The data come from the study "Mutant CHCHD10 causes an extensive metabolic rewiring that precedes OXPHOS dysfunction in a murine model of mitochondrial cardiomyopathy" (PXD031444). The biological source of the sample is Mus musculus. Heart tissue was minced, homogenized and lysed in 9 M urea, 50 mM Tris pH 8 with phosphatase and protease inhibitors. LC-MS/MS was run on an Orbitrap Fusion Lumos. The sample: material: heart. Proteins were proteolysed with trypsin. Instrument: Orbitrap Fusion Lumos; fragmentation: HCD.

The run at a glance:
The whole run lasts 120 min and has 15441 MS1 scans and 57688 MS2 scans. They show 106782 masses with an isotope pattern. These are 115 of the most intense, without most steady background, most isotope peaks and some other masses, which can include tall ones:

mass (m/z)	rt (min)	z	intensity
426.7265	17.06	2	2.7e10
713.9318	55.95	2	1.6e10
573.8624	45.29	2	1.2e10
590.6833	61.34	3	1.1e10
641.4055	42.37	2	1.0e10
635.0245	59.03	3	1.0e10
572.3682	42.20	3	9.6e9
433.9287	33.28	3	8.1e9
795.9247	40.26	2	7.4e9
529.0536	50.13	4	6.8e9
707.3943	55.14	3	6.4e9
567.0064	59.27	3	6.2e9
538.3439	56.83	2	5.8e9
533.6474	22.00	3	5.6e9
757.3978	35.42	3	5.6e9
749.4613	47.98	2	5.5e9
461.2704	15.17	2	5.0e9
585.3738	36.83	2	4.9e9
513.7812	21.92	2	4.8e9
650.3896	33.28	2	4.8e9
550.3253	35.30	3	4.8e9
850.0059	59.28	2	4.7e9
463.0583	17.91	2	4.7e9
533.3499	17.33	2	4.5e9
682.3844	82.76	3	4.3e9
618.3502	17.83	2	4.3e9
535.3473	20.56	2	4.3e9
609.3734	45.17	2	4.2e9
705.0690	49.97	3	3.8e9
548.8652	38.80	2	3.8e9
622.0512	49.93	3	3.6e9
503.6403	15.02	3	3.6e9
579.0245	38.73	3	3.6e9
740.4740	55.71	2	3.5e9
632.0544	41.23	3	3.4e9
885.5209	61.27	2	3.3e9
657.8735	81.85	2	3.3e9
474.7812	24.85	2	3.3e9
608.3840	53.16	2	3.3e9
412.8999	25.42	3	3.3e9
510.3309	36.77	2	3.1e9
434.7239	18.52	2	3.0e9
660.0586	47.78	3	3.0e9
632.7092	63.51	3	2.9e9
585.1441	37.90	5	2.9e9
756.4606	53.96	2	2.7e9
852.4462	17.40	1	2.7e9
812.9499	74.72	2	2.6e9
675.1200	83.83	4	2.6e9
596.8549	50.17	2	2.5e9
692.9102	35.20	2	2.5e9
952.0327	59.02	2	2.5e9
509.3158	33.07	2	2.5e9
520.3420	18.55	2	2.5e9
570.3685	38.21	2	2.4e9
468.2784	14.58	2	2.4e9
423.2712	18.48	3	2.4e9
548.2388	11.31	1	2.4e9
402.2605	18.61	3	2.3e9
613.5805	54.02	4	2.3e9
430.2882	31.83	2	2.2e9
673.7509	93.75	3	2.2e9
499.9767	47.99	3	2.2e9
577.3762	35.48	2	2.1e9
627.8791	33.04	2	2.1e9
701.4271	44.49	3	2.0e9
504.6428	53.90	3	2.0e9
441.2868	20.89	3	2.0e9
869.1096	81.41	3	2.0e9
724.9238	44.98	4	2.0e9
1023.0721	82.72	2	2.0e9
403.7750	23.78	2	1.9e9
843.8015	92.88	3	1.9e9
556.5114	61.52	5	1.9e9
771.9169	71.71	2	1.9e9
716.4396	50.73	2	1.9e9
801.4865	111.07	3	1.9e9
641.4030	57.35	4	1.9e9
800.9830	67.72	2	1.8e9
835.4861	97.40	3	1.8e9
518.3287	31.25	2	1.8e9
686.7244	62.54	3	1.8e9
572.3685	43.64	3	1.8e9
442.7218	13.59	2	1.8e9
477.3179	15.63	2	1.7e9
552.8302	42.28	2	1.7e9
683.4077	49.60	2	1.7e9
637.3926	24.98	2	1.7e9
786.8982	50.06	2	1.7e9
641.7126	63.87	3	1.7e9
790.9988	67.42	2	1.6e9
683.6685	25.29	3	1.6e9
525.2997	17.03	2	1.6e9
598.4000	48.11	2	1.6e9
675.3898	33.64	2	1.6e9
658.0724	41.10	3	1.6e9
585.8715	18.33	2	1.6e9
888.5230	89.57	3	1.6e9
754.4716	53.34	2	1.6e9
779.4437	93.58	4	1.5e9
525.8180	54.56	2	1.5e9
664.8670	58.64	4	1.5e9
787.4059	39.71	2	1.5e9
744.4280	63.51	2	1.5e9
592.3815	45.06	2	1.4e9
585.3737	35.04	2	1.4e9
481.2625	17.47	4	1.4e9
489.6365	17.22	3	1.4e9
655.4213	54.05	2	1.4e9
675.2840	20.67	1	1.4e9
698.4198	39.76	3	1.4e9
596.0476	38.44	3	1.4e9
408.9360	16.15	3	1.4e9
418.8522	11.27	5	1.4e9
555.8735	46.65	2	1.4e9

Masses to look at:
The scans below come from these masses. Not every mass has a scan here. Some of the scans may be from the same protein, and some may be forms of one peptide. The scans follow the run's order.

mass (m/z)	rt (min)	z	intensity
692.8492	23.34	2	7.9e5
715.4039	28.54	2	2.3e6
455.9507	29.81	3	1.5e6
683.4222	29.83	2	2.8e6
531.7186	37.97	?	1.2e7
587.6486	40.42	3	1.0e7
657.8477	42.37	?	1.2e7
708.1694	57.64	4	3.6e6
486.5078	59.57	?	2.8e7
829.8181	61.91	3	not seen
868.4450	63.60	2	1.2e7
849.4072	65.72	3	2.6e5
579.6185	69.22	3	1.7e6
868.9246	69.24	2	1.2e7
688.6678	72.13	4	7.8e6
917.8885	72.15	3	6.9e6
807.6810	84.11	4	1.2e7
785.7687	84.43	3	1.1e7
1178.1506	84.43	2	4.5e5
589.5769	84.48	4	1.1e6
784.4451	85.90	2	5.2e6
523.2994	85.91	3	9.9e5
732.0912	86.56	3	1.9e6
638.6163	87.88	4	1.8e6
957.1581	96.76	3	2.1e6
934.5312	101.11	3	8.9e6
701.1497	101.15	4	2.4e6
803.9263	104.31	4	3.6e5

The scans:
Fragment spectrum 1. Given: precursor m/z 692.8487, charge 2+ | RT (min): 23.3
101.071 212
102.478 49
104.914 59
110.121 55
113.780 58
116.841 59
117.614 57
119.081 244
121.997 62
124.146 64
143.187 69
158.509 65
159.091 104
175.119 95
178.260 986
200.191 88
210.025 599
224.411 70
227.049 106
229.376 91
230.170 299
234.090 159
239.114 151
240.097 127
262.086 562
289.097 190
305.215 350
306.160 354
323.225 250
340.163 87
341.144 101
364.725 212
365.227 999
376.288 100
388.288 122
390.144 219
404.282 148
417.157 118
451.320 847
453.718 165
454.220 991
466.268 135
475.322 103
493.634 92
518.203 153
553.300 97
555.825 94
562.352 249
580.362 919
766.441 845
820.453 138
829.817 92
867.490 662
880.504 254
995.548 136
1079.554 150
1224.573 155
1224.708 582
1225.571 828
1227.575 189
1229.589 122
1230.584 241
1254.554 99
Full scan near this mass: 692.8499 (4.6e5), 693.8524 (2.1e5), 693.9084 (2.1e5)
Annotation: [(451.32, "y1"), (580.36, "y2"), (766.44, "y3"), (867.49, "y4"), (995.55, "y5"), (262.09, "b2"), (390.14, "b3"), (518.20, "b4"), (562.35, "y2-H2O"), (553.30, "y6-H2O++"), (234.09, "a2"), (417.16, "internal C(cam)QQ"), (101.07, "Imm-Q"), (159.09, "Imm-W"), (305.22, "intact tag")]
Top candidate: TC(cam)QQTWEK(tmtpro)
Match probability: 99%
Other possibilities: n/a

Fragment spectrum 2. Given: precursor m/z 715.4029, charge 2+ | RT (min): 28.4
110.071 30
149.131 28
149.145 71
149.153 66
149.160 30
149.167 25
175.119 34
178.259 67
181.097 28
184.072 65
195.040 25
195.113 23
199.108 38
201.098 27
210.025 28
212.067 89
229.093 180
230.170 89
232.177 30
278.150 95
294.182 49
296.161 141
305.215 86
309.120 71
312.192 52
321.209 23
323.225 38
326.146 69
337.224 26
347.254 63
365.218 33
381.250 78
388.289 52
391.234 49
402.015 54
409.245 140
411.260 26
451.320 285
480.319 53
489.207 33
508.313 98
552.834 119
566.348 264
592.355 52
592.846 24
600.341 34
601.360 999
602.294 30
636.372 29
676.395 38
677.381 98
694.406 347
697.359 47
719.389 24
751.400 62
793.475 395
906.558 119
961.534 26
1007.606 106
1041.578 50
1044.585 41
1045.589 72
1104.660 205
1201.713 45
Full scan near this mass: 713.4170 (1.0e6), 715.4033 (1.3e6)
Annotation: [(451.32, "y1"), (566.35, "y2"), (694.41, "y3"), (793.48, "y4"), (906.56, "y5"), (1007.61, "y6"), (1104.66, "y7"), (552.83, "y7++"), (1201.71, "y8"), (601.36, "y8++"), (229.09, "b2"), (326.15, "b3"), (676.40, "y3-H2O"), (677.38, "y3-NH3"), (592.36, "y8-H2O++"), (592.85, "y8-NH3++"), (212.07, "b2-NH3"), (309.12, "b3-NH3"), (201.10, "a2"), (181.10, "internal PT-H2O"), (195.11, "internal PP"), (199.11, "internal PT"), (278.15, "internal PPT-H2O"), (294.18, "internal PTI-H2O"), (296.16, "internal PPT"), (312.19, "internal PTI"), (409.25, "internal PPTI"), (411.26, "internal PTIV"), (508.31, "internal PPTIV"), (636.37, "internal PPTIVQ"), (305.22, "intact tag")]
Top candidate: NNPPTIVQDK(tmtpro)
Match probability: 99%
Other possibilities: n/a

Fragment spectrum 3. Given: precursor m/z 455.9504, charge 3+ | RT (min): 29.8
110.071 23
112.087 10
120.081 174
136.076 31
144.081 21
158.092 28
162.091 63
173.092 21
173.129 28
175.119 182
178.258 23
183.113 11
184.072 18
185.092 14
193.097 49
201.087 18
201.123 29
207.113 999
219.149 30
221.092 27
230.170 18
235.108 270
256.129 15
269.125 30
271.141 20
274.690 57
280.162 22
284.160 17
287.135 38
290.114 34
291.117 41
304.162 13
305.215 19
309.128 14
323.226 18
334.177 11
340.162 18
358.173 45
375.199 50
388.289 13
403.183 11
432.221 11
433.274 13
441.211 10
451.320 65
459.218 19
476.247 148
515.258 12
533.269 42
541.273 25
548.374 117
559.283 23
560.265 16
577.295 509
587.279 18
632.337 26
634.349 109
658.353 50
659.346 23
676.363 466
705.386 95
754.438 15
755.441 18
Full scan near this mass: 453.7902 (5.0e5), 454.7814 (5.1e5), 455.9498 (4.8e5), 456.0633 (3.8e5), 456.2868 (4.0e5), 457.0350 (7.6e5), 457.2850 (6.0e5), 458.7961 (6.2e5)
Annotation: [(451.32, "y1"), (548.37, "y2"), (274.69, "y2++"), (433.27, "b2"), (634.35, "b5"), (705.39, "b6"), (305.22, "intact tag")]
Top candidate: (tmtpro)-GASGGALPK(tmtpro)
Match probability: 90%
Other possibilities: n/a

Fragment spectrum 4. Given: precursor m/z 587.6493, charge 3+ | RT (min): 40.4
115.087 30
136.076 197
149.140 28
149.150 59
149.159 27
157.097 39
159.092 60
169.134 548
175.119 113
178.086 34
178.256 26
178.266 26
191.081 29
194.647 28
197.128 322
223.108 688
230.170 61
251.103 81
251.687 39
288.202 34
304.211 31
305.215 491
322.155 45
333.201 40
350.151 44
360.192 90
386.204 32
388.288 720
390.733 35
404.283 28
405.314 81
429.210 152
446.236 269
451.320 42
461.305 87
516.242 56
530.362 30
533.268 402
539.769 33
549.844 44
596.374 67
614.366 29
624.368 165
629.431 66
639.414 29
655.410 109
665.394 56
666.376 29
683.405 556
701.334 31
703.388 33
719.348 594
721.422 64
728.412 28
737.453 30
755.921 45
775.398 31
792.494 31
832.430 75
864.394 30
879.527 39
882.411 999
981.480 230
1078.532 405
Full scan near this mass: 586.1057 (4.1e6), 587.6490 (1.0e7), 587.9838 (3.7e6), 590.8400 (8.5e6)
Annotation: [(175.12, "y1"), (446.24, "y4"), (533.27, "y5"), (719.35, "y6"), (882.41, "y7"), (981.48, "y8"), (1078.53, "y9"), (539.77, "y9++"), (755.92, "y10++"), (251.10, "b2"), (683.41, "b3"), (390.73, "b4++"), (879.53, "b5"), (429.21, "y4-NH3"), (516.24, "y5-NH3"), (701.33, "y6-H2O"), (864.39, "y7-H2O"), (665.39, "b3-H2O"), (666.38, "b3-NH3"), (333.20, "b3-H2O++"), (223.11, "a2"), (655.41, "a3"), (169.13, "internal PV-CO"), (197.13, "internal PV"), (322.16, "internal YW-CO"), (350.15, "internal YW"), (360.19, "internal PVY"), (530.36, "internal K(tmtpro)P"), (596.37, "internal YK(tmtpro)"), (629.43, "internal K(tmtpro)PV"), (792.49, "internal YK(tmtpro)PV"), (136.08, "Imm-Y"), (159.09, "Imm-W"), (305.22, "intact tag")]
Top candidate: SYK(tmtpro)PVYWSPSSR
Match probability: 99%
Other possibilities: n/a

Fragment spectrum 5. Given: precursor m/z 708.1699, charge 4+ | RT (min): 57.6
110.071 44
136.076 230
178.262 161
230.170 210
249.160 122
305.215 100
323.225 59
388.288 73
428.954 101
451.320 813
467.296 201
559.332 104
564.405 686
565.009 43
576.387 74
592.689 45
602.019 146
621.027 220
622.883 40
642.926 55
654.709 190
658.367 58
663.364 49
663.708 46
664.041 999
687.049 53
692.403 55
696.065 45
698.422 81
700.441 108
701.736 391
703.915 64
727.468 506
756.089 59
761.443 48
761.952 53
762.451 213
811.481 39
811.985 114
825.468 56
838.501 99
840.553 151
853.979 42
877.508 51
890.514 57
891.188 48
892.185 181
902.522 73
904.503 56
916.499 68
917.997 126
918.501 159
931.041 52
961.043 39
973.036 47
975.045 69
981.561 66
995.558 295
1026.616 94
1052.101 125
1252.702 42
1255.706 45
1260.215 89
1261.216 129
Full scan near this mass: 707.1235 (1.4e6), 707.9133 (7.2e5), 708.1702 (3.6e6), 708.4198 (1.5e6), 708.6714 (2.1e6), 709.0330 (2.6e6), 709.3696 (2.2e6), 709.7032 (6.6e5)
Annotation: [(451.32, "y1"), (564.41, "y2"), (727.47, "y3"), (840.55, "y4"), (1026.62, "y6"), (642.93, "b3++"), (428.95, "b3+++"), (700.44, "b4++"), (467.30, "b4+++"), (838.50, "b6++"), (559.33, "b6+++"), (902.52, "b7++"), (602.02, "b7+++"), (931.04, "b8++"), (621.03, "b8+++"), (995.56, "b9++"), (664.04, "b9+++"), (1052.10, "b10++"), (701.74, "b10+++"), (756.09, "b11+++"), (703.92, "precursor-NH3++++"), (663.36, "internal K(tmtpro)N(deam)D"), (136.08, "Imm-Y"), (305.22, "intact tag")]
Top candidate: (tmtpro)-K(tmtpro)K(tmtpro)N(deam)DFEQGELYLK(tmtpro)
Match probability: 99%
Other possibilities: n/a

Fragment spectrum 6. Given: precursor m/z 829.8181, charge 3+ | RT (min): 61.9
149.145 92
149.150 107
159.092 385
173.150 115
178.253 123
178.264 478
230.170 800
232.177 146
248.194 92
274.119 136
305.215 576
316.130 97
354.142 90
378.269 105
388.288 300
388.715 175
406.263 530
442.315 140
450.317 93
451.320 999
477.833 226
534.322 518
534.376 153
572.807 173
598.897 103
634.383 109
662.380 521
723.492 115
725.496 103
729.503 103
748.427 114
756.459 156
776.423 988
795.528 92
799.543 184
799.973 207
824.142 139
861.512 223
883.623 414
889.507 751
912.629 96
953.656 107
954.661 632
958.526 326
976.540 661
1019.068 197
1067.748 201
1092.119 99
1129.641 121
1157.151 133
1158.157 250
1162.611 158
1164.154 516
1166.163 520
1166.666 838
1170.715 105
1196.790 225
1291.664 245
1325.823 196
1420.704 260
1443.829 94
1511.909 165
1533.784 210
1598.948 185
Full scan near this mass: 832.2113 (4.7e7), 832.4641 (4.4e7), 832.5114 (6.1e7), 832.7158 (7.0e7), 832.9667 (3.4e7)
Annotation: [(451.32, "y1"), (883.62, "y2"), (442.32, "y2++"), (954.66, "y3"), (477.83, "y3++"), (1067.75, "y4"), (534.38, "y4++"), (1196.79, "y5"), (598.90, "y5++"), (1325.82, "y6"), (1511.91, "y7"), (756.46, "y7++"), (1598.95, "y8"), (799.97, "y8++"), (406.26, "b1"), (534.32, "b2"), (662.38, "b3"), (776.42, "b4"), (889.51, "b5"), (976.54, "b6"), (1162.61, "b7"), (1291.66, "b8"), (1420.70, "b9"), (1533.78, "b10"), (1019.07, "b12++"), (958.53, "b6-H2O"), (378.27, "a1"), (634.38, "a3"), (748.43, "a4"), (861.51, "a5"), (824.14, "precursor-NH3+++"), (274.12, "internal SW"), (316.13, "internal WE"), (159.09, "Imm-W"), (305.22, "intact tag")]
Top candidate: (tmtpro)-TQQNLSWEEIAK(tmtpro)K(tmtpro)
Match probability: 99%
Other possibilities: n/a

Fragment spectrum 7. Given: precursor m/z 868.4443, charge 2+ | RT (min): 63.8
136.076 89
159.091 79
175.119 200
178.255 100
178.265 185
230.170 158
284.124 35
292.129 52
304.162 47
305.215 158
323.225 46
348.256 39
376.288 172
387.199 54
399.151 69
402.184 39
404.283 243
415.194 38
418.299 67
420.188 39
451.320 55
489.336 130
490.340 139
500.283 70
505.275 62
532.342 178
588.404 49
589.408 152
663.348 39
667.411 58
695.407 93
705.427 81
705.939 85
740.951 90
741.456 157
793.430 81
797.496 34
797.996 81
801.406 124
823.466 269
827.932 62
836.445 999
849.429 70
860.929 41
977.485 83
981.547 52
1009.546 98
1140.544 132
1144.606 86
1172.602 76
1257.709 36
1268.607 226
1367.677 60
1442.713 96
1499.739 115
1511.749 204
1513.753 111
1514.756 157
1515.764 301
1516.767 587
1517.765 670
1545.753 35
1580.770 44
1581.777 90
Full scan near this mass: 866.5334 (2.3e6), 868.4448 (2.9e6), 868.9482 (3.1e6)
Annotation: [(175.12, "y1"), (304.16, "y2"), (404.28, "b1"), (532.34, "b2"), (695.41, "b3"), (823.47, "b4"), (1009.55, "b5"), (1172.60, "b6"), (387.20, "y3-CH4SO"), (500.28, "y4-CH4SO"), (663.35, "y5-CH4SO"), (849.43, "y6-CH4SO"), (977.49, "y7-CH4SO"), (1140.54, "y8-CH4SO"), (1268.61, "y9-CH4SO"), (376.29, "a1"), (667.41, "a3"), (981.55, "a5"), (1144.61, "a6"), (836.45, "precursor-CH4SO++"), (136.08, "Imm-Y"), (159.09, "Imm-W"), (305.22, "intact tag")]
Top candidate: (tmtpro)-VQYQWYLM(ox)ER
Match probability: 99%
Other possibilities: n/a

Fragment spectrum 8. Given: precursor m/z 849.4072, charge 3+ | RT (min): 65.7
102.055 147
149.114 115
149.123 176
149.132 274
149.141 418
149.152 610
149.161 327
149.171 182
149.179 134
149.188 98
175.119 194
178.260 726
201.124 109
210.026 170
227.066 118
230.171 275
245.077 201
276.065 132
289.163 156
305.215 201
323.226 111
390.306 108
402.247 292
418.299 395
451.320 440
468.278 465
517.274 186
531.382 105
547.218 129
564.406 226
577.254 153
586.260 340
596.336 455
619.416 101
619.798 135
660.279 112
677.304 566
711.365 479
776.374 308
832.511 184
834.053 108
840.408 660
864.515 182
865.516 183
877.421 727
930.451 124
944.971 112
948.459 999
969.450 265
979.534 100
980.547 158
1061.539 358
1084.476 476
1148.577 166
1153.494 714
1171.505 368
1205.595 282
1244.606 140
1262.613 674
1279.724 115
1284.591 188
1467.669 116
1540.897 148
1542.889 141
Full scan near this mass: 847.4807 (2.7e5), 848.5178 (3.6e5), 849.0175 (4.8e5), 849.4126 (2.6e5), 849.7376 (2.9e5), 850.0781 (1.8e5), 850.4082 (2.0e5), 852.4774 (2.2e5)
Annotation: [(175.12, "y1"), (289.16, "y2"), (402.25, "y3"), (517.27, "y4"), (677.30, "y5"), (776.37, "y6"), (877.42, "y7"), (948.46, "y8"), (1061.54, "y9"), (1148.58, "y10"), (1205.60, "y11"), (1262.61, "y12"), (468.28, "b1"), (596.34, "b2"), (711.37, "b3"), (840.41, "b4"), (969.45, "b5"), (1084.48, "b6"), (1171.51, "b7"), (1284.59, "b8"), (660.28, "y5-NH3"), (930.45, "y8-H2O"), (1244.61, "y12-H2O"), (1153.49, "b7-H2O"), (1467.67, "b11-H2O"), (201.12, "internal SL"), (227.07, "internal N(deam)E-H2O"), (245.08, "internal N(deam)E"), (276.07, "internal C(cam)D"), (102.06, "Imm-E"), (305.22, "intact tag")]
Top candidate: (tmtpro)-YQN(deam)EEDSLGGSLATVC(cam)DINR
Match probability: 98%
Other possibilities: n/a

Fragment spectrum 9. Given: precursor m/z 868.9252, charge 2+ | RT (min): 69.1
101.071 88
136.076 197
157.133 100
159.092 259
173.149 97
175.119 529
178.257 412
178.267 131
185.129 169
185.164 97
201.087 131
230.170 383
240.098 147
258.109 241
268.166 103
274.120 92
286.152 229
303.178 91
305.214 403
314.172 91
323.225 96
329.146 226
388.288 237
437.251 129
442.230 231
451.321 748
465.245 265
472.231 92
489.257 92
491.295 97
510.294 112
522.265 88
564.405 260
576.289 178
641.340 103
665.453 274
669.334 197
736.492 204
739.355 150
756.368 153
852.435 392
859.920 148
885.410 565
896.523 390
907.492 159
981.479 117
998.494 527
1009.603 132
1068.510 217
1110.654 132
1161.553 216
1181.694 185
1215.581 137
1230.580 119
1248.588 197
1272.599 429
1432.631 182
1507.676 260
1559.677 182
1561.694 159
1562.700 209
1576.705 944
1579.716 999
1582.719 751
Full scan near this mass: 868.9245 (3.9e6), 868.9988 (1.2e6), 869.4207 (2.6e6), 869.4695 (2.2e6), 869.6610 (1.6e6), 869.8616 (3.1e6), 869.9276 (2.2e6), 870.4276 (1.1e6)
Annotation: [(175.12, "y1"), (303.18, "y2"), (489.26, "y3"), (576.29, "y4"), (739.36, "y5"), (852.44, "y6"), (981.48, "y7"), (1068.51, "y8"), (1215.58, "y9"), (1272.60, "y10"), (465.25, "b1"), (522.27, "b2"), (669.33, "b3"), (756.37, "b4"), (885.41, "b5"), (998.49, "b6"), (1161.55, "b7"), (1248.59, "b8"), (286.15, "y2-NH3"), (472.23, "y3-NH3"), (1230.58, "b8-H2O"), (437.25, "a1"), (641.34, "a3"), (859.92, "precursor-H2O++"), (101.07, "Imm-Q"), (136.08, "Imm-Y"), (159.09, "Imm-W"), (305.21, "intact tag")]
Top candidate: (tmtpro)-C(cam)GFSELYSWQR
Match probability: 99%
Other possibilities: n/a

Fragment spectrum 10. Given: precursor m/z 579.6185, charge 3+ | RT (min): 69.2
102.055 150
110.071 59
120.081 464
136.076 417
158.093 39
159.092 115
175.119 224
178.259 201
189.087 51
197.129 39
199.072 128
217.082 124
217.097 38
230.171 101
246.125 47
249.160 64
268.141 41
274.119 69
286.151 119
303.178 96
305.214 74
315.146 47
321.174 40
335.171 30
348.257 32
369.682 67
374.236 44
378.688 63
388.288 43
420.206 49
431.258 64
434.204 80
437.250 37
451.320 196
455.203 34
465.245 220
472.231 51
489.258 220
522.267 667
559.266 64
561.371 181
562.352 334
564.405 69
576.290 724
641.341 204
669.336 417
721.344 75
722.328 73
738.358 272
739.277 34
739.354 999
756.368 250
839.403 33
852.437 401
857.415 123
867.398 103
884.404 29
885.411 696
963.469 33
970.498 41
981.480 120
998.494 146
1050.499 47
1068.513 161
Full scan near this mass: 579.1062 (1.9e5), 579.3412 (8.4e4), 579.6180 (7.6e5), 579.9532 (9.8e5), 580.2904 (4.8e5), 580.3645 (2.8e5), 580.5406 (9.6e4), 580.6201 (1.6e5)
Same neutral mass as scan 9, at another charge and at about the same time. Shared peaks include that scan's y1, y2, y3, y4, y5, y6, y7 and y8.
Annotation: [(175.12, "y1"), (303.18, "y2"), (489.26, "y3"), (576.29, "y4"), (739.35, "y5"), (852.44, "y6"), (981.48, "y7"), (1068.51, "y8"), (465.25, "b1"), (522.27, "b2"), (669.34, "b3"), (756.37, "b4"), (885.41, "b5"), (998.49, "b6"), (158.09, "y1-NH3"), (286.15, "y2-NH3"), (472.23, "y3-NH3"), (559.27, "y4-NH3"), (721.34, "y5-H2O"), (722.33, "y5-NH3"), (963.47, "y7-H2O"), (1050.50, "y8-H2O"), (738.36, "b4-H2O"), (867.40, "b5-H2O"), (437.25, "a1"), (641.34, "a3"), (857.42, "a5"), (970.50, "a6"), (189.09, "internal SE-CO"), (199.07, "internal SE-H2O"), (217.08, "internal SE"), (246.13, "internal SW-CO"), (274.12, "internal SW"), (315.15, "internal WQ"), (102.06, "Imm-E"), (120.08, "Imm-F"), (136.08, "Imm-Y"), (159.09, "Imm-W"), (305.21, "intact tag")]
Top candidate: (tmtpro)-C(cam)GFSELYSWQR
Match probability: 99%
Other possibilities: n/a

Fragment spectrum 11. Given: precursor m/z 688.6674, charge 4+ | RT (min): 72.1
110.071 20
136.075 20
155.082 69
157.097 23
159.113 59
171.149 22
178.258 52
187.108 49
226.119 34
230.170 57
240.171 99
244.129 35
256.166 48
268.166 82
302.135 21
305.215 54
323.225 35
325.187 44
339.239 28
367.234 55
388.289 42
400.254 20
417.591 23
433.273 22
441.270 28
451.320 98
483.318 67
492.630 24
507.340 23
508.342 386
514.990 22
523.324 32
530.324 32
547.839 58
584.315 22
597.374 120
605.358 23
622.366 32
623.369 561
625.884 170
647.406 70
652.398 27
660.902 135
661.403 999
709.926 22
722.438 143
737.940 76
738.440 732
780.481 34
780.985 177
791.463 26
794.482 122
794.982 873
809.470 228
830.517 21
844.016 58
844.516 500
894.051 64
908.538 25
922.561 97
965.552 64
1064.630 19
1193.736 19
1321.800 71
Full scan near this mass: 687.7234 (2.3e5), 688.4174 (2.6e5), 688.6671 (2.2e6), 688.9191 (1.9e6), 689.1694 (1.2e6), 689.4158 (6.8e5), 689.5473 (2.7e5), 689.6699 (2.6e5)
Annotation: [(451.32, "y1"), (508.34, "y2"), (623.37, "y3"), (722.44, "y4"), (809.47, "y5"), (908.54, "y6"), (965.55, "y7"), (1064.63, "y8"), (483.32, "b3++"), (547.84, "b4++"), (1193.74, "b5"), (597.37, "b5++"), (625.88, "b6++"), (1321.80, "b7"), (661.40, "b7++"), (709.93, "b8++"), (738.44, "b9++"), (794.98, "b10++"), (844.52, "b11++"), (894.05, "b12++"), (922.56, "b13++"), (605.36, "y3-H2O"), (791.46, "y5-H2O"), (652.40, "b7-H2O++"), (155.08, "internal PG"), (157.10, "internal VG"), (159.11, "internal VS-CO"), (187.11, "internal VS"), (226.12, "internal GAP"), (244.13, "internal GVS"), (256.17, "internal VVG"), (268.17, "internal PGI"), (302.14, "internal SVD"), (325.19, "internal VGAP"), (367.23, "internal PGIV"), (523.32, "internal PGIVVG"), (305.22, "intact tag")]
Top candidate: (tmtpro)-IK(tmtpro)DEVGAPGIVVGVSVDGK(tmtpro)
Match probability: 99%
Other possibilities: n/a

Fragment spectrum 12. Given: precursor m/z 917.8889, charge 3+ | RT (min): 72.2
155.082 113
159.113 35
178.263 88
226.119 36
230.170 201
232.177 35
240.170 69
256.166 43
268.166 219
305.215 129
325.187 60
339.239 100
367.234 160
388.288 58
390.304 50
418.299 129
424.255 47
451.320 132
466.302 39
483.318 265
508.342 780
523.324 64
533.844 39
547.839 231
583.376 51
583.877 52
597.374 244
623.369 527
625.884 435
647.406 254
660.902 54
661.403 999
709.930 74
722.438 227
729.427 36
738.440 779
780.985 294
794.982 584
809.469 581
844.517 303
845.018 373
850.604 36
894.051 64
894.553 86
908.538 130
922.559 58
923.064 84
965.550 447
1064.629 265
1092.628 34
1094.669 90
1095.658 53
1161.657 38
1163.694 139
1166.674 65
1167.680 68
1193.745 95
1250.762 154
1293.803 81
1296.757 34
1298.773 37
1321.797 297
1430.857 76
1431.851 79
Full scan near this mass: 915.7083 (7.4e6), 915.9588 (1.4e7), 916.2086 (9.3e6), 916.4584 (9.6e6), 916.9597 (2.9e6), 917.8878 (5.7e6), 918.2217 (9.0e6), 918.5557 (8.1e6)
Same neutral mass as scan 11, in a different charge state and at about the same time. Recurring here: that scan's y1, y2, y3, y4, y5, y6, y7 and y8.
Annotation: [(451.32, "y1"), (508.34, "y2"), (623.37, "y3"), (722.44, "y4"), (809.47, "y5"), (908.54, "y6"), (965.55, "y7"), (1064.63, "y8"), (1163.69, "y9"), (1430.86, "y12"), (1167.68, "y18++"), (418.30, "b1"), (850.60, "b2"), (483.32, "b3++"), (1094.67, "b4"), (547.84, "b4++"), (1193.75, "b5"), (597.37, "b5++"), (1250.76, "b6"), (625.88, "b6++"), (1321.80, "b7"), (661.40, "b7++"), (709.93, "b8++"), (738.44, "b9++"), (794.98, "b10++"), (844.52, "b11++"), (894.05, "b12++"), (922.56, "b13++"), (390.30, "a1"), (1293.80, "a7"), (155.08, "internal PG"), (226.12, "internal GAP"), (256.17, "internal VVG"), (268.17, "internal PGI"), (325.19, "internal VGAP"), (367.23, "internal PGIV"), (466.30, "internal PGIVV"), (523.32, "internal PGIVVG"), (305.22, "intact tag"), (845.02, "b11++ iso1"), (894.55, "b12++ iso1"), (923.06, "b13++ iso1"), (1431.85, "y12 iso1")]
Top candidate: (tmtpro)-IK(tmtpro)DEVGAPGIVVGVSVDGK(tmtpro)
Match probability: 99%
Other possibilities: n/a

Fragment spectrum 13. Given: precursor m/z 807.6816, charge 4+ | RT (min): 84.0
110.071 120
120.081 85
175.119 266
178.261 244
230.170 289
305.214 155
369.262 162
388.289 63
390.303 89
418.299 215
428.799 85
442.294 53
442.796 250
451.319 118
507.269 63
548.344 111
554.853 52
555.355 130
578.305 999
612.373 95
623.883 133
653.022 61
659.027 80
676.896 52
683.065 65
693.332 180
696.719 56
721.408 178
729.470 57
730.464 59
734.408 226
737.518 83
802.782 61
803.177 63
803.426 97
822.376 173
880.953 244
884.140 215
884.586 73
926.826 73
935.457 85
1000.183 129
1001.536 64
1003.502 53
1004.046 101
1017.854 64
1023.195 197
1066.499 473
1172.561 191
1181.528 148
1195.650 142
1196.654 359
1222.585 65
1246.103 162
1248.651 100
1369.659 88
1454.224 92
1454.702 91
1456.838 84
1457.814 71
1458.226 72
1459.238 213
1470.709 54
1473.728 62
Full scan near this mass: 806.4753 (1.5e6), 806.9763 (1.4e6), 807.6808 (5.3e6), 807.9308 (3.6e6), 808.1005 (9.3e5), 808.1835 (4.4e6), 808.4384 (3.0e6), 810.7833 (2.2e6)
Annotation: [(175.12, "y1"), (507.27, "y4"), (578.31, "y5"), (693.33, "y6"), (822.38, "y7"), (935.46, "y8"), (1066.50, "y9"), (1181.53, "y10"), (880.95, "y12++"), (1172.56, "y17++"), (1246.10, "y18++"), (737.52, "b1"), (369.26, "b1++"), (884.59, "b2"), (442.80, "b2++"), (548.34, "b4++"), (612.37, "b5++"), (676.90, "b6++"), (734.41, "b7++"), (683.07, "b9+++"), (721.41, "b10+++"), (802.78, "b12+++"), (884.14, "b14+++"), (926.83, "b16+++"), (803.18, "precursor-H2O++++"), (803.43, "precursor-NH3++++"), (120.08, "Imm-F"), (305.21, "intact tag")]
Top candidate: (tmtpro)-K(tmtpro)FPNQEDFK(tmtpro)DMIEDAGFQR
Match probability: 99%
Other possibilities: n/a

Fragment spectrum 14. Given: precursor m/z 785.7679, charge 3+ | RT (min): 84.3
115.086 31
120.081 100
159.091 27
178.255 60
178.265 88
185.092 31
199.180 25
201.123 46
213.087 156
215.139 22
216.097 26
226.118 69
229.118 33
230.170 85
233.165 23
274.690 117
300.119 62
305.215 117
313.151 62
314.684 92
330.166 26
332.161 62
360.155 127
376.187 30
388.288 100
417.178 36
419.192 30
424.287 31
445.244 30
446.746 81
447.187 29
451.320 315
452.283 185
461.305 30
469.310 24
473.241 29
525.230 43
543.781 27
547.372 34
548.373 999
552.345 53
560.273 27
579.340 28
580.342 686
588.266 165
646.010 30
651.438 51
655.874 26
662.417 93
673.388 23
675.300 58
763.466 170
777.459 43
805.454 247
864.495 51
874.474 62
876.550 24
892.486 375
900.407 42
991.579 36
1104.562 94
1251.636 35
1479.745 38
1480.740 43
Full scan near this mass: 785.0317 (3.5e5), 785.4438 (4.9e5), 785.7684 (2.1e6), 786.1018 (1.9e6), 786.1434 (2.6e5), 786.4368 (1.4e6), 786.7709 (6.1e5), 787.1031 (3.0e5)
Annotation: [(451.32, "y1"), (548.37, "y2"), (274.69, "y2++"), (662.42, "y3"), (763.47, "y4"), (876.55, "y5"), (991.58, "y6"), (452.28, "b1"), (580.34, "b2"), (805.45, "b4"), (892.49, "b5"), (1104.56, "b7"), (1251.64, "b8"), (1479.75, "b10"), (874.47, "b5-H2O"), (424.29, "a1"), (552.35, "a2"), (777.46, "a4"), (864.50, "a5"), (185.09, "internal SP"), (201.12, "internal LD-CO"), (213.09, "internal PD"), (215.14, "internal IT"), (216.10, "internal QS"), (226.12, "internal QP"), (229.12, "internal LD"), (300.12, "internal SPD"), (313.15, "internal PQS"), (330.17, "internal DIT"), (360.16, "internal PDF"), (376.19, "internal DFL"), (447.19, "internal SPDF"), (473.24, "internal PDFL"), (525.23, "internal PQSPD"), (588.27, "internal PDFLD"), (120.08, "Imm-F"), (305.22, "intact tag"), (1480.74, "b10 iso1")]
Top candidate: (tmtpro)-FQPQSPDFLDITNPK(tmtpro)
Match probability: 99%
Other possibilities: n/a

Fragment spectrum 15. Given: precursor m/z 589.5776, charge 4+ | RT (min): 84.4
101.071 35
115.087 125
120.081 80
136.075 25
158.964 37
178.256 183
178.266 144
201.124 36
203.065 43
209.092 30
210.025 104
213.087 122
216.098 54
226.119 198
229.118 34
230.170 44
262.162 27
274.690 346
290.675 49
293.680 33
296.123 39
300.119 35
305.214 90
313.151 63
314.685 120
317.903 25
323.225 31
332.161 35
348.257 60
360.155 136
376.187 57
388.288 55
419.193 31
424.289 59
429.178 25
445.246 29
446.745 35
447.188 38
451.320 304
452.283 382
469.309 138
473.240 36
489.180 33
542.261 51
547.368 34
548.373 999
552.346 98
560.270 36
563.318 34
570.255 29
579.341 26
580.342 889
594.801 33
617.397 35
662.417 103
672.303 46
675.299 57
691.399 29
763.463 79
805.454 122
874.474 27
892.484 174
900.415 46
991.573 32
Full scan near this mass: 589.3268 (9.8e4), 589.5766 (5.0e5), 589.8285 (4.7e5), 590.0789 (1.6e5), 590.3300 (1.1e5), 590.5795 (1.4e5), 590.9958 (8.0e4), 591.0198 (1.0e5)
Same neutral mass as scan 14, in a different charge state and at about the same time. Shared peaks include scan 14's b4, b5, y1, y2, y2++, y3, y4 and y6.
Annotation: [(451.32, "y1"), (548.37, "y2"), (274.69, "y2++"), (662.42, "y3"), (763.46, "y4"), (991.57, "y6"), (452.28, "b1"), (580.34, "b2"), (805.45, "b4"), (892.48, "b5"), (563.32, "b2-NH3"), (874.47, "b5-H2O"), (424.29, "a1"), (552.35, "a2"), (201.12, "internal LD-CO"), (213.09, "internal PD"), (216.10, "internal QS"), (226.12, "internal QP"), (229.12, "internal LD"), (300.12, "internal SPD"), (313.15, "internal PQS"), (360.16, "internal PDF"), (376.19, "internal DFL"), (447.19, "internal SPDF"), (473.24, "internal PDFL"), (672.30, "internal PQSPDF"), (101.07, "Imm-Q"), (120.08, "Imm-F"), (305.21, "intact tag")]
Top candidate: (tmtpro)-FQPQSPDFLDITNPK(tmtpro)
Match probability: 99%
Other possibilities: n/a

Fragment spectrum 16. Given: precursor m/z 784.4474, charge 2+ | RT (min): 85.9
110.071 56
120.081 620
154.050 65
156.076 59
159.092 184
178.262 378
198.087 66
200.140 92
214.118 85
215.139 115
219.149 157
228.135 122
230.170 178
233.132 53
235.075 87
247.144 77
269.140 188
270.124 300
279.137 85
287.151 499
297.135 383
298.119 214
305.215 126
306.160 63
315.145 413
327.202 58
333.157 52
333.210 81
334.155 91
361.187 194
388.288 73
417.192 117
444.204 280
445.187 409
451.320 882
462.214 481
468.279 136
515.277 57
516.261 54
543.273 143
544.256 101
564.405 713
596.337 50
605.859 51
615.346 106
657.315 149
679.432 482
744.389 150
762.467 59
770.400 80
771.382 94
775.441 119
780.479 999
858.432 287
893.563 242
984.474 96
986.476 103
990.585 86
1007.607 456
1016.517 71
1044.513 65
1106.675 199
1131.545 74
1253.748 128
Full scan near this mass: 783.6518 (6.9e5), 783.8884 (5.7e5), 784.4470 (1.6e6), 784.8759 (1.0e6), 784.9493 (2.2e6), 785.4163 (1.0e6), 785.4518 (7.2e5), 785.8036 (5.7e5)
Annotation: [(451.32, "y1"), (564.41, "y2"), (679.43, "y3"), (780.48, "y4"), (893.56, "y5"), (1007.61, "y6"), (1106.68, "y7"), (1253.75, "y8"), (315.15, "b2"), (462.21, "b3"), (762.47, "y4-H2O"), (990.59, "y6-NH3"), (297.14, "b2-H2O"), (298.12, "b2-NH3"), (444.20, "b3-H2O"), (445.19, "b3-NH3"), (543.27, "b4-H2O"), (544.26, "b4-NH3"), (657.32, "b5-H2O"), (770.40, "b6-H2O"), (771.38, "b6-NH3"), (986.48, "b8-H2O"), (287.15, "a2"), (775.44, "precursor-H2O++"), (200.14, "internal NI-CO"), (214.12, "internal VN"), (215.14, "internal IT"), (219.15, "internal FV-CO"), (228.14, "internal NI"), (247.14, "internal FV"), (306.16, "internal WF-CO"), (327.20, "internal VNI"), (334.16, "internal WF"), (361.19, "internal FVN"), (120.08, "Imm-F"), (159.09, "Imm-W"), (305.22, "intact tag")]
Top candidate: QWFVNITDIK(tmtpro)
Match probability: 99%
Other possibilities: n/a

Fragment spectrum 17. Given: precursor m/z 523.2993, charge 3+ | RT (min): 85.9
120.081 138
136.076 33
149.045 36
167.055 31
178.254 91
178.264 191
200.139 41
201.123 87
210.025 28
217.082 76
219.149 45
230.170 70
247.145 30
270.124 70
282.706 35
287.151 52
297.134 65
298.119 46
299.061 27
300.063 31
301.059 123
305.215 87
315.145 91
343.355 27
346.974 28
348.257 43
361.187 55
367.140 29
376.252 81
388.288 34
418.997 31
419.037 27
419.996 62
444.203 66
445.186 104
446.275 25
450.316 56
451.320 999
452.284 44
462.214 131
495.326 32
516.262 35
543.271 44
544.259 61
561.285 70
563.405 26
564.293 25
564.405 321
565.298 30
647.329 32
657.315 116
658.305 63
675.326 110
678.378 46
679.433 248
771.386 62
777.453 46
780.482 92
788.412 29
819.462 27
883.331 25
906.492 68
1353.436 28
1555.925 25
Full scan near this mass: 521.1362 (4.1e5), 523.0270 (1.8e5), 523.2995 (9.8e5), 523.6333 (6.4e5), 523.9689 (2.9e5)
Same neutral mass as scan 16, in a different charge state and at about the same time. Recurring here: scan 16's b2, b3, y1, y2, y3 and y4.
Annotation: [(451.32, "y1"), (564.41, "y2"), (282.71, "y2++"), (679.43, "y3"), (780.48, "y4"), (315.15, "b2"), (462.21, "b3"), (561.29, "b4"), (675.33, "b5"), (788.41, "b6"), (297.13, "b2-H2O"), (298.12, "b2-NH3"), (444.20, "b3-H2O"), (445.19, "b3-NH3"), (543.27, "b4-H2O"), (544.26, "b4-NH3"), (657.32, "b5-H2O"), (658.31, "b5-NH3"), (771.39, "b6-NH3"), (287.15, "a2"), (647.33, "a5"), (217.08, "internal TD"), (219.15, "internal FV-CO"), (247.15, "internal FV"), (361.19, "internal FVN"), (120.08, "Imm-F"), (305.22, "intact tag")]
Top candidate: QWFVNITDIK(tmtpro)
Match probability: 99%
Other possibilities: n/a

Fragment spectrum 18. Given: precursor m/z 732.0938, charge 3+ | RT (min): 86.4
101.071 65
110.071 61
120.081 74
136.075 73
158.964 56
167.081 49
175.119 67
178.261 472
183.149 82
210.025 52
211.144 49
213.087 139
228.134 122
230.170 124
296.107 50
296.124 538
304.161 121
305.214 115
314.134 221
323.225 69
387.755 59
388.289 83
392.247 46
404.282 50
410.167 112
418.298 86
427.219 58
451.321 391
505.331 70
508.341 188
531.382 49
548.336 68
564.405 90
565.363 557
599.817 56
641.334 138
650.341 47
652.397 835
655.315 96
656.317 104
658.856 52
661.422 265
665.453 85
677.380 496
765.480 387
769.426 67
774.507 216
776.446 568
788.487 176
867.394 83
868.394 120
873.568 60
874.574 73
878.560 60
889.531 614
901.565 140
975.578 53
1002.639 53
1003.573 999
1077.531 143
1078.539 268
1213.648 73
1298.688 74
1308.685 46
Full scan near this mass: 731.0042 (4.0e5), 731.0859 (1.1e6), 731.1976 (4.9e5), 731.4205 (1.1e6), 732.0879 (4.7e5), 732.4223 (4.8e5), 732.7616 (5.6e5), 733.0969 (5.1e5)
Annotation: [(451.32, "y1"), (508.34, "y2"), (565.36, "y3"), (652.40, "y4"), (765.48, "y5"), (878.56, "y6"), (392.25, "b1"), (505.33, "b2"), (677.38, "b4"), (776.45, "b5"), (889.53, "b6"), (1003.57, "b7"), (548.34, "y3-NH3"), (1298.69, "b10-H2O"), (975.58, "a7"), (213.09, "internal PD"), (228.13, "internal IN"), (296.12, "internal PDT-H2O"), (314.13, "internal PDT"), (427.22, "internal PDTI"), (305.21, "intact tag")]
Top candidate: (tmtpro)-SLGN(deam)VINPDTIISGGK(tmtpro)
Match probability: 98%
Other possibilities: n/a

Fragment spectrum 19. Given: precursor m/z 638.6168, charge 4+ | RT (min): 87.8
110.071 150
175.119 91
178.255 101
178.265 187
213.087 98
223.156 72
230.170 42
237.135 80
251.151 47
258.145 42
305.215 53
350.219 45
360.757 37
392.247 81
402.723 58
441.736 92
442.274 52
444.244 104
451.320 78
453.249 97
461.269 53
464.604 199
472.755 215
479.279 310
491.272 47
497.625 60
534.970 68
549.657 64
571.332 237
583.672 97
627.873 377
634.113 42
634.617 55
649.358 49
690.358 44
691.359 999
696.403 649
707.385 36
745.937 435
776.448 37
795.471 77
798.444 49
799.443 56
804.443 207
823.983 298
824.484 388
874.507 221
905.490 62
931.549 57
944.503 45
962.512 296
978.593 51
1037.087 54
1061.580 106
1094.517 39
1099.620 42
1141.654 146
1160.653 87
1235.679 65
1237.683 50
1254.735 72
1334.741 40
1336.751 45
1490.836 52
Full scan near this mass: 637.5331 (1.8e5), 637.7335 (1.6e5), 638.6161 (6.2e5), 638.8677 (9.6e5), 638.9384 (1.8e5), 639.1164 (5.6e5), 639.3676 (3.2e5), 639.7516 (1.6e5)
Annotation: [(175.12, "y1"), (360.76, "y3++"), (978.59, "y5"), (1141.65, "y6"), (571.33, "y6++"), (1254.74, "y7"), (627.87, "y7++"), (696.40, "y8++"), (464.60, "y8+++"), (745.94, "y9++"), (497.63, "y9+++"), (795.47, "y10++"), (823.98, "y11++"), (549.66, "y11+++"), (874.51, "y12++"), (1037.09, "y15++"), (392.25, "b1"), (479.28, "b2"), (691.36, "b4"), (804.44, "b5"), (905.49, "b6"), (962.51, "b7"), (1061.58, "b8"), (1160.65, "b9"), (649.36, "b10++"), (461.27, "b2-H2O"), (944.50, "b7-H2O"), (776.45, "a5"), (634.11, "precursor-H2O++++"), (213.09, "internal PD"), (223.16, "internal HI-CO"), (237.14, "internal VH"), (251.15, "internal HI"), (258.15, "internal TGV"), (350.22, "internal VHI"), (110.07, "Imm-H"), (305.22, "intact tag"), (824.48, "y11++ iso1")]
Top candidate: (tmtpro)-SSPDLTGVVHIYEELK(tmtpro)R
Match probability: 99%
Other possibilities: n/a

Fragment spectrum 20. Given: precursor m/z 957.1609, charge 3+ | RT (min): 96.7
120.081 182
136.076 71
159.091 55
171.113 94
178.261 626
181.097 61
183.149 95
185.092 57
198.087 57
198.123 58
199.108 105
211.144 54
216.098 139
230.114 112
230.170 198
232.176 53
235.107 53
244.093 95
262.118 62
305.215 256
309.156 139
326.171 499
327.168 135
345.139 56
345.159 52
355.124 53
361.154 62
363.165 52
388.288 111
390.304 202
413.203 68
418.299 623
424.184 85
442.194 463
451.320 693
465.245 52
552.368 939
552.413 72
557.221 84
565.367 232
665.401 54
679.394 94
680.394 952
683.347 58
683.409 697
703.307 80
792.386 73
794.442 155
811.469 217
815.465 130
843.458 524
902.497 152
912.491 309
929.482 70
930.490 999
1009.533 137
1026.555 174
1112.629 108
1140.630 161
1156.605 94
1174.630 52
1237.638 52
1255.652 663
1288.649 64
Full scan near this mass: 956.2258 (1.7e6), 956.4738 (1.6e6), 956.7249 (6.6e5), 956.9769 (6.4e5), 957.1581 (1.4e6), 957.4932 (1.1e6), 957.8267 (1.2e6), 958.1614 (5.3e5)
Annotation: [(451.32, "y1"), (552.37, "y2"), (683.41, "y3"), (811.47, "y4"), (1026.56, "y6"), (1288.65, "y8"), (418.30, "b1"), (565.37, "b2"), (680.39, "b3"), (843.46, "b4"), (930.49, "b5"), (1140.63, "b7"), (1255.65, "b8"), (665.40, "y3-H2O"), (794.44, "y4-NH3"), (1156.61, "y7-NH3"), (1009.53, "b6-H2O"), (1237.64, "b8-H2O"), (390.30, "a1"), (815.47, "a4"), (902.50, "a5"), (1112.63, "a7"), (171.11, "internal PT-CO"), (181.10, "internal PT-H2O"), (183.15, "internal PL-CO"), (185.09, "internal SP"), (198.09, "internal NT-H2O"), (199.11, "internal PT"), (211.14, "internal PL"), (216.10, "internal NT"), (230.11, "internal TQ"), (244.09, "internal QD"), (262.12, "internal FN"), (309.16, "internal PTQ-H2O"), (326.17, "internal PLD"), (327.17, "internal PTQ"), (345.14, "internal TQD"), (361.15, "internal TQM"), (363.17, "internal FNT"), (413.20, "internal SPLD"), (442.19, "internal DPTQ"), (703.31, "internal PTQDFN"), (120.08, "Imm-F"), (136.08, "Imm-Y"), (305.22, "intact tag")]
Top candidate: (tmtpro)-IFDYSPLDPTQDFNTQMTK(tmtpro)
Match probability: 99%
Other possibilities: n/a

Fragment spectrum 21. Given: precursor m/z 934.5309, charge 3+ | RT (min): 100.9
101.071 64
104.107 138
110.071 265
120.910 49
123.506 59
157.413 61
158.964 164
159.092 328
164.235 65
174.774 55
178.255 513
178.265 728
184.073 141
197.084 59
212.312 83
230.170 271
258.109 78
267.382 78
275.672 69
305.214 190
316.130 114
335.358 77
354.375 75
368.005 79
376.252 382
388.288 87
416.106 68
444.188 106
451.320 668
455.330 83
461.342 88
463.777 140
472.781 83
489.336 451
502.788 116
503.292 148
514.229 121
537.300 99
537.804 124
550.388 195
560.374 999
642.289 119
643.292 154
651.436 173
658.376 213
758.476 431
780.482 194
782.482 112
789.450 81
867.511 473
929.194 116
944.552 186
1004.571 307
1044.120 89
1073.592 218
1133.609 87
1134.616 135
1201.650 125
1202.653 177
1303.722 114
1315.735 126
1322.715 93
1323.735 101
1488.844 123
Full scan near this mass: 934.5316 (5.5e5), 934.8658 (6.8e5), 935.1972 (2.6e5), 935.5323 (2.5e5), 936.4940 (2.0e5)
Annotation: [(451.32, "y1"), (550.39, "y2"), (651.44, "y3"), (780.48, "y4"), (867.51, "y5"), (1004.57, "y6"), (502.79, "y6++"), (1133.61, "y7"), (1303.72, "y9"), (376.25, "b1"), (489.34, "b2"), (560.37, "b3"), (758.48, "b5"), (944.55, "b6"), (1073.59, "b7"), (1201.65, "b8"), (461.34, "a2"), (258.11, "internal EQ"), (316.13, "internal WE"), (444.19, "internal WEQ"), (514.23, "internal PTWE"), (642.29, "internal PTWEQ"), (101.07, "Imm-Q"), (110.07, "Imm-H"), (159.09, "Imm-W"), (305.21, "intact tag"), (1202.65, "b8 iso1")]
Top candidate: (tmtpro)-ALAPTWEQLALGLEHSETVK(tmtpro)
Match probability: 99%
Other possibilities: n/a

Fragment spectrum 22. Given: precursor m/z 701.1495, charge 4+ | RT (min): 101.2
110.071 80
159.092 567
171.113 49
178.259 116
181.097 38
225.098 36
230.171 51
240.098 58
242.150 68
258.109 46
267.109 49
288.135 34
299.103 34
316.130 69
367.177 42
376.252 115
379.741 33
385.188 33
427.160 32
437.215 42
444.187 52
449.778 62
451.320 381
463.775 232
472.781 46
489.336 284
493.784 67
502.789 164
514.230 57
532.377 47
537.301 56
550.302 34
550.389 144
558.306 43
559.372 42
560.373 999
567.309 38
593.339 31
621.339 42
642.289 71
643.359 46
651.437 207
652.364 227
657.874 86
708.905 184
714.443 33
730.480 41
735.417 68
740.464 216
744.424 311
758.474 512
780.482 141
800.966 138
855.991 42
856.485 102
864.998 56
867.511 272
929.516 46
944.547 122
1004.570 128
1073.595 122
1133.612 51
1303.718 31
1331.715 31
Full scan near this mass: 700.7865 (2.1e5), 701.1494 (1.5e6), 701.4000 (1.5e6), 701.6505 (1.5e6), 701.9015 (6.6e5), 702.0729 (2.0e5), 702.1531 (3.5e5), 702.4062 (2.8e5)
The same neutral mass as scan 21, at another charge and at about the same time. Shared peaks include scan 21's y2, y3, y4, y5, y6, y6++, y7 and y9.
Annotation: [(451.32, "y1"), (550.39, "y2"), (651.44, "y3"), (780.48, "y4"), (867.51, "y5"), (1004.57, "y6"), (502.79, "y6++"), (1133.61, "y7"), (567.31, "y7++"), (1303.72, "y9"), (652.36, "y9++"), (708.91, "y10++"), (744.42, "y11++"), (800.97, "y12++"), (865.00, "y13++"), (929.52, "y14++"), (376.25, "b1"), (489.34, "b2"), (560.37, "b3"), (758.47, "b5"), (944.55, "b6"), (1073.60, "b7"), (493.78, "y6-H2O++"), (558.31, "y7-H2O++"), (643.36, "y9-H2O++"), (735.42, "y11-H2O++"), (855.99, "y13-H2O++"), (856.49, "y13-NH3++"), (740.46, "b5-H2O"), (532.38, "a3"), (730.48, "a5"), (171.11, "internal LG"), (225.10, "internal HS"), (240.10, "internal EQ-H2O"), (242.15, "internal QL"), (258.11, "internal EQ"), (267.11, "internal EH"), (288.14, "internal TW"), (316.13, "internal WE"), (367.18, "internal PTW-H2O"), (385.19, "internal PTW"), (437.22, "internal GLEH"), (444.19, "internal WEQ"), (514.23, "internal PTWE"), (642.29, "internal PTWEQ"), (110.07, "Imm-H"), (159.09, "Imm-W")]
Top candidate: (tmtpro)-ALAPTWEQLALGLEHSETVK(tmtpro)
Match probability: 99%
Other possibilities: n/a

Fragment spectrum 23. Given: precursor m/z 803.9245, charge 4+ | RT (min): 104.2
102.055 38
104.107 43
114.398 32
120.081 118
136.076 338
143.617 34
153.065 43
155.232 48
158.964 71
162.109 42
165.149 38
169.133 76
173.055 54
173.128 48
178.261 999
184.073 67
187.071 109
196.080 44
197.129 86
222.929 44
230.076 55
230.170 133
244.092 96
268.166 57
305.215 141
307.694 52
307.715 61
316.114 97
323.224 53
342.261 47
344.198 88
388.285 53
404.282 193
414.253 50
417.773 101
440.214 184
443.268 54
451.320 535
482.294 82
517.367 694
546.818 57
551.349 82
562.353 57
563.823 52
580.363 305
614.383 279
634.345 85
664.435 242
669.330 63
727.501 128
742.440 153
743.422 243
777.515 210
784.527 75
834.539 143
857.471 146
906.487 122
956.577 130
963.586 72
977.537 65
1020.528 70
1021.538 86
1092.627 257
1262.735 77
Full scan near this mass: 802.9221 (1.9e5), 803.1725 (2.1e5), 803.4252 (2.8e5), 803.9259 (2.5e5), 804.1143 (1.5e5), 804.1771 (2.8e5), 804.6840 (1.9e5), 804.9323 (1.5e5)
Annotation: [(451.32, "y1"), (580.36, "y2"), (743.42, "y3"), (906.49, "y4"), (977.54, "y5"), (404.28, "b1"), (517.37, "b2"), (727.50, "b4"), (784.53, "b5"), (956.58, "b7"), (562.35, "y2-H2O"), (230.08, "internal GGD"), (268.17, "internal PLG"), (344.20, "internal PVF"), (440.21, "internal PLGGD"), (443.27, "internal PVFV"), (102.06, "Imm-E"), (120.08, "Imm-F"), (136.08, "Imm-Y"), (305.22, "intact tag")]
Top candidate: (tmtpro)-VIPLGGDC(cam)TVYPVFVNEAAYYEK(tmtpro)
Match probability: 90%
Other possibilities: n/a

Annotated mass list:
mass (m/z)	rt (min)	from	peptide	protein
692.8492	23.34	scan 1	TC(cam)QQTWEK(tmtpro)	Atp6v1c1
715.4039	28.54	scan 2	NNPPTIVQDK(tmtpro)	Tom1l2
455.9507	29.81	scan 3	(tmtpro)-GASGGALPK(tmtpro)	Usp13
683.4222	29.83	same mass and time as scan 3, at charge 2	(tmtpro)-GASGGALPK(tmtpro)	Usp13
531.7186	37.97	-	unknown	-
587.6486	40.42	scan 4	SYK(tmtpro)PVYWSPSSR	Iars2
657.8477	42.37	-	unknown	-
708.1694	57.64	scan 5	(tmtpro)-K(tmtpro)K(tmtpro)N(deam)DFEQGELYLK(tmtpro)	Lactb
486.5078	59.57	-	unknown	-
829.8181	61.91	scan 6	(tmtpro)-TQQNLSWEEIAK(tmtpro)K(tmtpro)	Coq5
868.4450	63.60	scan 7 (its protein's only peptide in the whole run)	(tmtpro)-VQYQWYLM(ox)ER	Ndufa1 (rests on one peptide)
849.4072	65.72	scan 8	(tmtpro)-YQN(deam)EEDSLGGSLATVC(cam)DINR	Coq5
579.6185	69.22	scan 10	(tmtpro)-C(cam)GFSELYSWQR	Iars2
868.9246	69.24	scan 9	(tmtpro)-C(cam)GFSELYSWQR	Iars2
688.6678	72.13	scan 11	(tmtpro)-IK(tmtpro)DEVGAPGIVVGVSVDGK(tmtpro)	Lactb
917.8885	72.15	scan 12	(tmtpro)-IK(tmtpro)DEVGAPGIVVGVSVDGK(tmtpro)	Lactb
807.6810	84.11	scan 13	(tmtpro)-K(tmtpro)FPNQEDFK(tmtpro)DMIEDAGFQR	Coq5
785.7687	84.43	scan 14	(tmtpro)-FQPQSPDFLDITNPK(tmtpro)	Ufd1
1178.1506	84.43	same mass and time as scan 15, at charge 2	(tmtpro)-FQPQSPDFLDITNPK(tmtpro)	Ufd1
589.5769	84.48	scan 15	(tmtpro)-FQPQSPDFLDITNPK(tmtpro)	Ufd1
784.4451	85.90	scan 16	QWFVNITDIK(tmtpro)	Iars2
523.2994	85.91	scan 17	QWFVNITDIK(tmtpro)	Iars2
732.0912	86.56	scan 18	(tmtpro)-SLGN(deam)VINPDTIISGGK(tmtpro)	Iars2
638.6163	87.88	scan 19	(tmtpro)-SSPDLTGVVHIYEELK(tmtpro)R	Tom1l2
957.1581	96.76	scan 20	(tmtpro)-IFDYSPLDPTQDFNTQMTK(tmtpro)	Usp13
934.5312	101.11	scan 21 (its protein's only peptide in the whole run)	(tmtpro)-ALAPTWEQLALGLEHSETVK(tmtpro)	Txndc5 (rests on one peptide)
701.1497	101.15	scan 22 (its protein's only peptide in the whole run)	(tmtpro)-ALAPTWEQLALGLEHSETVK(tmtpro)	Txndc5 (rests on one peptide)
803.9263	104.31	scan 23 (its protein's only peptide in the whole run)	(tmtpro)-VIPLGGDC(cam)TVYPVFVNEAAYYEK(tmtpro)	Aspa (rests on one peptide)

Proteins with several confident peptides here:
- Scans 2 and 19: 2 peptides of TOM1-like protein 2 (Tom1l2, Q5SRX1). These scans cover residues 107-116 and 130-146 of its 507 residues.
- Scans 3 and 20: 2 peptides of Ubiquitin carboxyl-terminal hydrolase 13 (Usp13, Q5BKP2). These scans cover residues 100-108 and 369-387 of its 858 residues.
- Scans 4, 9, 10, 16, 17 and 18: 4 peptides of Isoleucine--tRNA ligase, mitochondrial (Iars2, Q8BIJ6). These scans cover residues 91-101, 239-250, 480-489 and 668-683 of its 1012 residues.
- Scans 5, 11 and 12: 2 peptides of Serine beta-lactamase-like protein LACTB, mitochondrial (Lactb, Q9EP89). These scans cover residues 116-134 and 287-299 of its 551 residues.
- Scans 6, 8 and 13: 3 peptides of 2-methoxy-6-polyprenyl-1,4-benzoquinol methylase, mitochondrial (Coq5, Q9CXI0). These scans cover residues 142-174 and 290-308 of its 327 residues.